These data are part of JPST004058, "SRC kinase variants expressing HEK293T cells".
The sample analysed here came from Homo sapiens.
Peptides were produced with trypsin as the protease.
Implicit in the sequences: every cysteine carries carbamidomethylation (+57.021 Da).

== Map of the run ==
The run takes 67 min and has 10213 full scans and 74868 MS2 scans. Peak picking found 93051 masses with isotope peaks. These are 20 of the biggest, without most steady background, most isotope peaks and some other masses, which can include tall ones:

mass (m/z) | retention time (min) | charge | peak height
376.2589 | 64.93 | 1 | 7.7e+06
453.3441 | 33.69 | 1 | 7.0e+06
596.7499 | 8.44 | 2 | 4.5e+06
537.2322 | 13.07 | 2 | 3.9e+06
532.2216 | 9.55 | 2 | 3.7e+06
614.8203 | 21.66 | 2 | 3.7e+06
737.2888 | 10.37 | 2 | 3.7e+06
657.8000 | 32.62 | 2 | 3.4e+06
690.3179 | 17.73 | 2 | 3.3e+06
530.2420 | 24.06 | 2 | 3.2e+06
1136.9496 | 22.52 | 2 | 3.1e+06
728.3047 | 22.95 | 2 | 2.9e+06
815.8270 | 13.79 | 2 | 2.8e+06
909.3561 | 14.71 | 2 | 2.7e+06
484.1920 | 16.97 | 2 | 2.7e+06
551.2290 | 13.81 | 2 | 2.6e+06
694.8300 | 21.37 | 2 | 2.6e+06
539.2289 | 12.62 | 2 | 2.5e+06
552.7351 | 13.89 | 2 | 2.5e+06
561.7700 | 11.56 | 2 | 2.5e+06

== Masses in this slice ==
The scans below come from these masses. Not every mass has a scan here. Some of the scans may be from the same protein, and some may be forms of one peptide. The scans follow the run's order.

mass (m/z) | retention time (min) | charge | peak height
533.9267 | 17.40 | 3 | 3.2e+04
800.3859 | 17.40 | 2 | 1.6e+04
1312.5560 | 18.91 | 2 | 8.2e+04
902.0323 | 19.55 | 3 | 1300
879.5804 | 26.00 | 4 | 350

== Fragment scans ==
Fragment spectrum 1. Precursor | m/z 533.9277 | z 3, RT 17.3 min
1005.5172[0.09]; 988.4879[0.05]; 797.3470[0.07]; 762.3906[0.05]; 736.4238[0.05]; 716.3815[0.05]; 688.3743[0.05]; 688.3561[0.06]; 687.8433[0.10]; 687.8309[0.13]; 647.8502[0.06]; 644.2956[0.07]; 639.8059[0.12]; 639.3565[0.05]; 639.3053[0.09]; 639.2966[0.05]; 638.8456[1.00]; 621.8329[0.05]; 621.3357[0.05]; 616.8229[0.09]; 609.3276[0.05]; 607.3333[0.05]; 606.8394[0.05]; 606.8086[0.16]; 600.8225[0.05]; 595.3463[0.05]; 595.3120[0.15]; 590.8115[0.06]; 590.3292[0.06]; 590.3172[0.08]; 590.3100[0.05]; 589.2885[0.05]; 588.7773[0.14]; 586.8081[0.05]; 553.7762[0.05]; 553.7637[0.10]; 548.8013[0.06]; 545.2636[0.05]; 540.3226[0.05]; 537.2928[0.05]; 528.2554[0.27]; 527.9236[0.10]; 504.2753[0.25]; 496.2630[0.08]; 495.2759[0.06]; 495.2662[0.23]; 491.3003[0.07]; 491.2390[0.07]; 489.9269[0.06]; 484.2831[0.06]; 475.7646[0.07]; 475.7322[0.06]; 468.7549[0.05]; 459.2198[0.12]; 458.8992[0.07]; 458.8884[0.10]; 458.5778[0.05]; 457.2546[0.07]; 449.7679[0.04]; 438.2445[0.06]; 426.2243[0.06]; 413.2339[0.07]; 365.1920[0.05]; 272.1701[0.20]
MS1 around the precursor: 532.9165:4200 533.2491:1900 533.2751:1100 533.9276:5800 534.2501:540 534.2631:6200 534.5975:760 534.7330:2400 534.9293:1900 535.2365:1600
Ions assigned: y2 = 272.17, y13+++ = 458.89, y13+++ 13C = 459.22, y9-H3PO4++ = 468.75, y14+++ = 491.24, y10-H3PO4++ = 504.28, precursor-H2O+++ = 527.92, precursor-NH3+++ = 528.26, y11++ = 588.78, y12-H3PO4++ = 590.32, y13-H3PO4++ = 638.85, y12++ = 639.31, y12++ 13C = 639.81, y13++ = 687.83, b8-NH3 = 762.39
Candidate: QPPTAAGRPVDAS[+79.9663]PR (confidence 90%)
From: Cytoplasmic dynein 1 light intermediate chain 1 (DYNC1LI1, Q9Y6G9)

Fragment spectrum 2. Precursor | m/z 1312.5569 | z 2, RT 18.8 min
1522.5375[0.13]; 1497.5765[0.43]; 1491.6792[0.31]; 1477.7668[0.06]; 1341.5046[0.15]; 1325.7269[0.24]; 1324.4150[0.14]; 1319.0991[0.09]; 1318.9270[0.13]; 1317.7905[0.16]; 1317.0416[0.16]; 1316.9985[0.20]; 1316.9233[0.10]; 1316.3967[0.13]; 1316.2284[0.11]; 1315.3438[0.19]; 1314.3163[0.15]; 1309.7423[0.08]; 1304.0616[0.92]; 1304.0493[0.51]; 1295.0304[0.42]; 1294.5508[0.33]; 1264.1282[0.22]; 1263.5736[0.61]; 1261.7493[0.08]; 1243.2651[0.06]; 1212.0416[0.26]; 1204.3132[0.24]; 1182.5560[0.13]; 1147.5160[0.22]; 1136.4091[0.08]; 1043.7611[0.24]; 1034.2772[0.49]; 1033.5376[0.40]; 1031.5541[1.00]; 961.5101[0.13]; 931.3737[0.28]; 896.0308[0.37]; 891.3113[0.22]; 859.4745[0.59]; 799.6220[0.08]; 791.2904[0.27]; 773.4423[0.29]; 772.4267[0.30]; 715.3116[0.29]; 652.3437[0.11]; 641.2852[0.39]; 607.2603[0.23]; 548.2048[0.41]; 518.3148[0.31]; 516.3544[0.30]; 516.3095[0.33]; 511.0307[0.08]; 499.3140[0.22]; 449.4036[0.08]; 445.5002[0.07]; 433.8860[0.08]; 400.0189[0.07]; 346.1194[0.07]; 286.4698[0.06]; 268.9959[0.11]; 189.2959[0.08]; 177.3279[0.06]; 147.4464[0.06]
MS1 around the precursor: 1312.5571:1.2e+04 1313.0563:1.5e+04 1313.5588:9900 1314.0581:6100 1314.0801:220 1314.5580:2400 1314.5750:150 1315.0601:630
Ions assigned: y4 = 516.31, b5 = 548.20, y6 = 772.43, b8-H2O = 791.29, y7 = 859.47, y9 = 1031.55, precursor-H3PO4++ = 1263.57, precursor-NH3++ = 1304.05, b13 = 1324.42, b15 = 1522.54
Candidate: MAEESSSSSSSSS[+79.9663]PTAATSQQQQLK (confidence 40%); else MAEESSSSSSSS[+79.9663]SPTAATSQQQQLK (confidence 15%); else MAEESSSSSSS[+79.9663]SSPTAATSQQQQLK (confidence 5%); else MAEESSSSSS[+79.9663]SSSPTAATSQQQQLK (confidence 5%); else something unlisted (confidence 35%)
From: Cullin-4B (CUL4B, Q13620), if the peptide is right

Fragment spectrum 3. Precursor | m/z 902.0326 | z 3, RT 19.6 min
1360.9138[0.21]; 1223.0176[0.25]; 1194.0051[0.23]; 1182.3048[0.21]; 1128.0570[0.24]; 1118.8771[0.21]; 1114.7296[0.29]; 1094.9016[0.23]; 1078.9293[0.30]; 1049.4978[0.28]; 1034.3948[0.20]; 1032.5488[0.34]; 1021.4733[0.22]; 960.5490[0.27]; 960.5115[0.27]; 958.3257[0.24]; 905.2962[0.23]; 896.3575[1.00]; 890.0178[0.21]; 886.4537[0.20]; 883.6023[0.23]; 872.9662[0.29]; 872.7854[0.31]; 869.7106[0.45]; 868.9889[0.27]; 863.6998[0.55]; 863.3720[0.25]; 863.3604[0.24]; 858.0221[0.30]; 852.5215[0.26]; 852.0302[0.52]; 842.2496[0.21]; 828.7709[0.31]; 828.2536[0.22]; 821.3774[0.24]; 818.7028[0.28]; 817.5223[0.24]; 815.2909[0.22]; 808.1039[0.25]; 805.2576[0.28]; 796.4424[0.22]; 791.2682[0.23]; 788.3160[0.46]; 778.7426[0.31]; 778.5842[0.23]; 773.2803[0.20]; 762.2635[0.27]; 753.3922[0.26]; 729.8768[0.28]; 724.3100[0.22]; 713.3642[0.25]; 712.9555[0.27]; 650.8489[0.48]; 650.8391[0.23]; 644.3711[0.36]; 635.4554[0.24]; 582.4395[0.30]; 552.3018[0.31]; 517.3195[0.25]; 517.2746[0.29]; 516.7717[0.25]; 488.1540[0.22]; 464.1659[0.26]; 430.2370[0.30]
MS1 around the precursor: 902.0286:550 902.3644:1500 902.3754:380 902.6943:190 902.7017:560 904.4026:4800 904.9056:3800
Ions assigned: no assignments
Candidate: no peptide assigned

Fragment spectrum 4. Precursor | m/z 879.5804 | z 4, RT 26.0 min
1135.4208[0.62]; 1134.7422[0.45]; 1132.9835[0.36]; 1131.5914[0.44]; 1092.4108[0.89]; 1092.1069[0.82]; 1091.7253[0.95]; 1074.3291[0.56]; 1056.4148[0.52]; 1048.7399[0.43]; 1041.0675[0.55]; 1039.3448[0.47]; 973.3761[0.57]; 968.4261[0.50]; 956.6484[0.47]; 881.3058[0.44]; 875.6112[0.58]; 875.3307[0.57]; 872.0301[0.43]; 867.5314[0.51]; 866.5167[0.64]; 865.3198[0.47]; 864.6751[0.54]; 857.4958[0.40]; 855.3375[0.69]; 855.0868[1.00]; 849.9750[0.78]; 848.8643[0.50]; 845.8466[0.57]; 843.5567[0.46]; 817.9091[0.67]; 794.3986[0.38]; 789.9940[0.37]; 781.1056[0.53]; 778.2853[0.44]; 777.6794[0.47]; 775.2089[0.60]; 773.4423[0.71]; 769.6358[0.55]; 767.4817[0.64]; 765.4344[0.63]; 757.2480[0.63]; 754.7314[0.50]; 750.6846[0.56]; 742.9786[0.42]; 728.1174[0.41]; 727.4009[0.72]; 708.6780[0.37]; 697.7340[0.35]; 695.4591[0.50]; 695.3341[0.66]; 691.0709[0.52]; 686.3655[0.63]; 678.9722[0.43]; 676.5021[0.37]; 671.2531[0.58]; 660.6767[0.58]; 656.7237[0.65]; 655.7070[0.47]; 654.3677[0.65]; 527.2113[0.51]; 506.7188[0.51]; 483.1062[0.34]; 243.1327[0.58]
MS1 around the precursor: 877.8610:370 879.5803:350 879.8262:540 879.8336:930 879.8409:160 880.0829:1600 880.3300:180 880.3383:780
Ions assigned: no assignments
Candidate: unassigned

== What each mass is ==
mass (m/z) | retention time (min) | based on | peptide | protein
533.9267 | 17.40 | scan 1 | QPPTAAGRPVDAS[+79.9663]PR | DYNC1LI1
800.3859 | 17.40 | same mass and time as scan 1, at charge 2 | QPPTAAGRPVDAS[+79.9663]PR | DYNC1LI1
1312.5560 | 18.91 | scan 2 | MAEESSSSSSSSS[+79.9663]PTAATSQQQQLK (only a guess) | CUL4B, if the peptide is right
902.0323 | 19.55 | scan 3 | unknown | -
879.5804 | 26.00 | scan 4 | unknown | -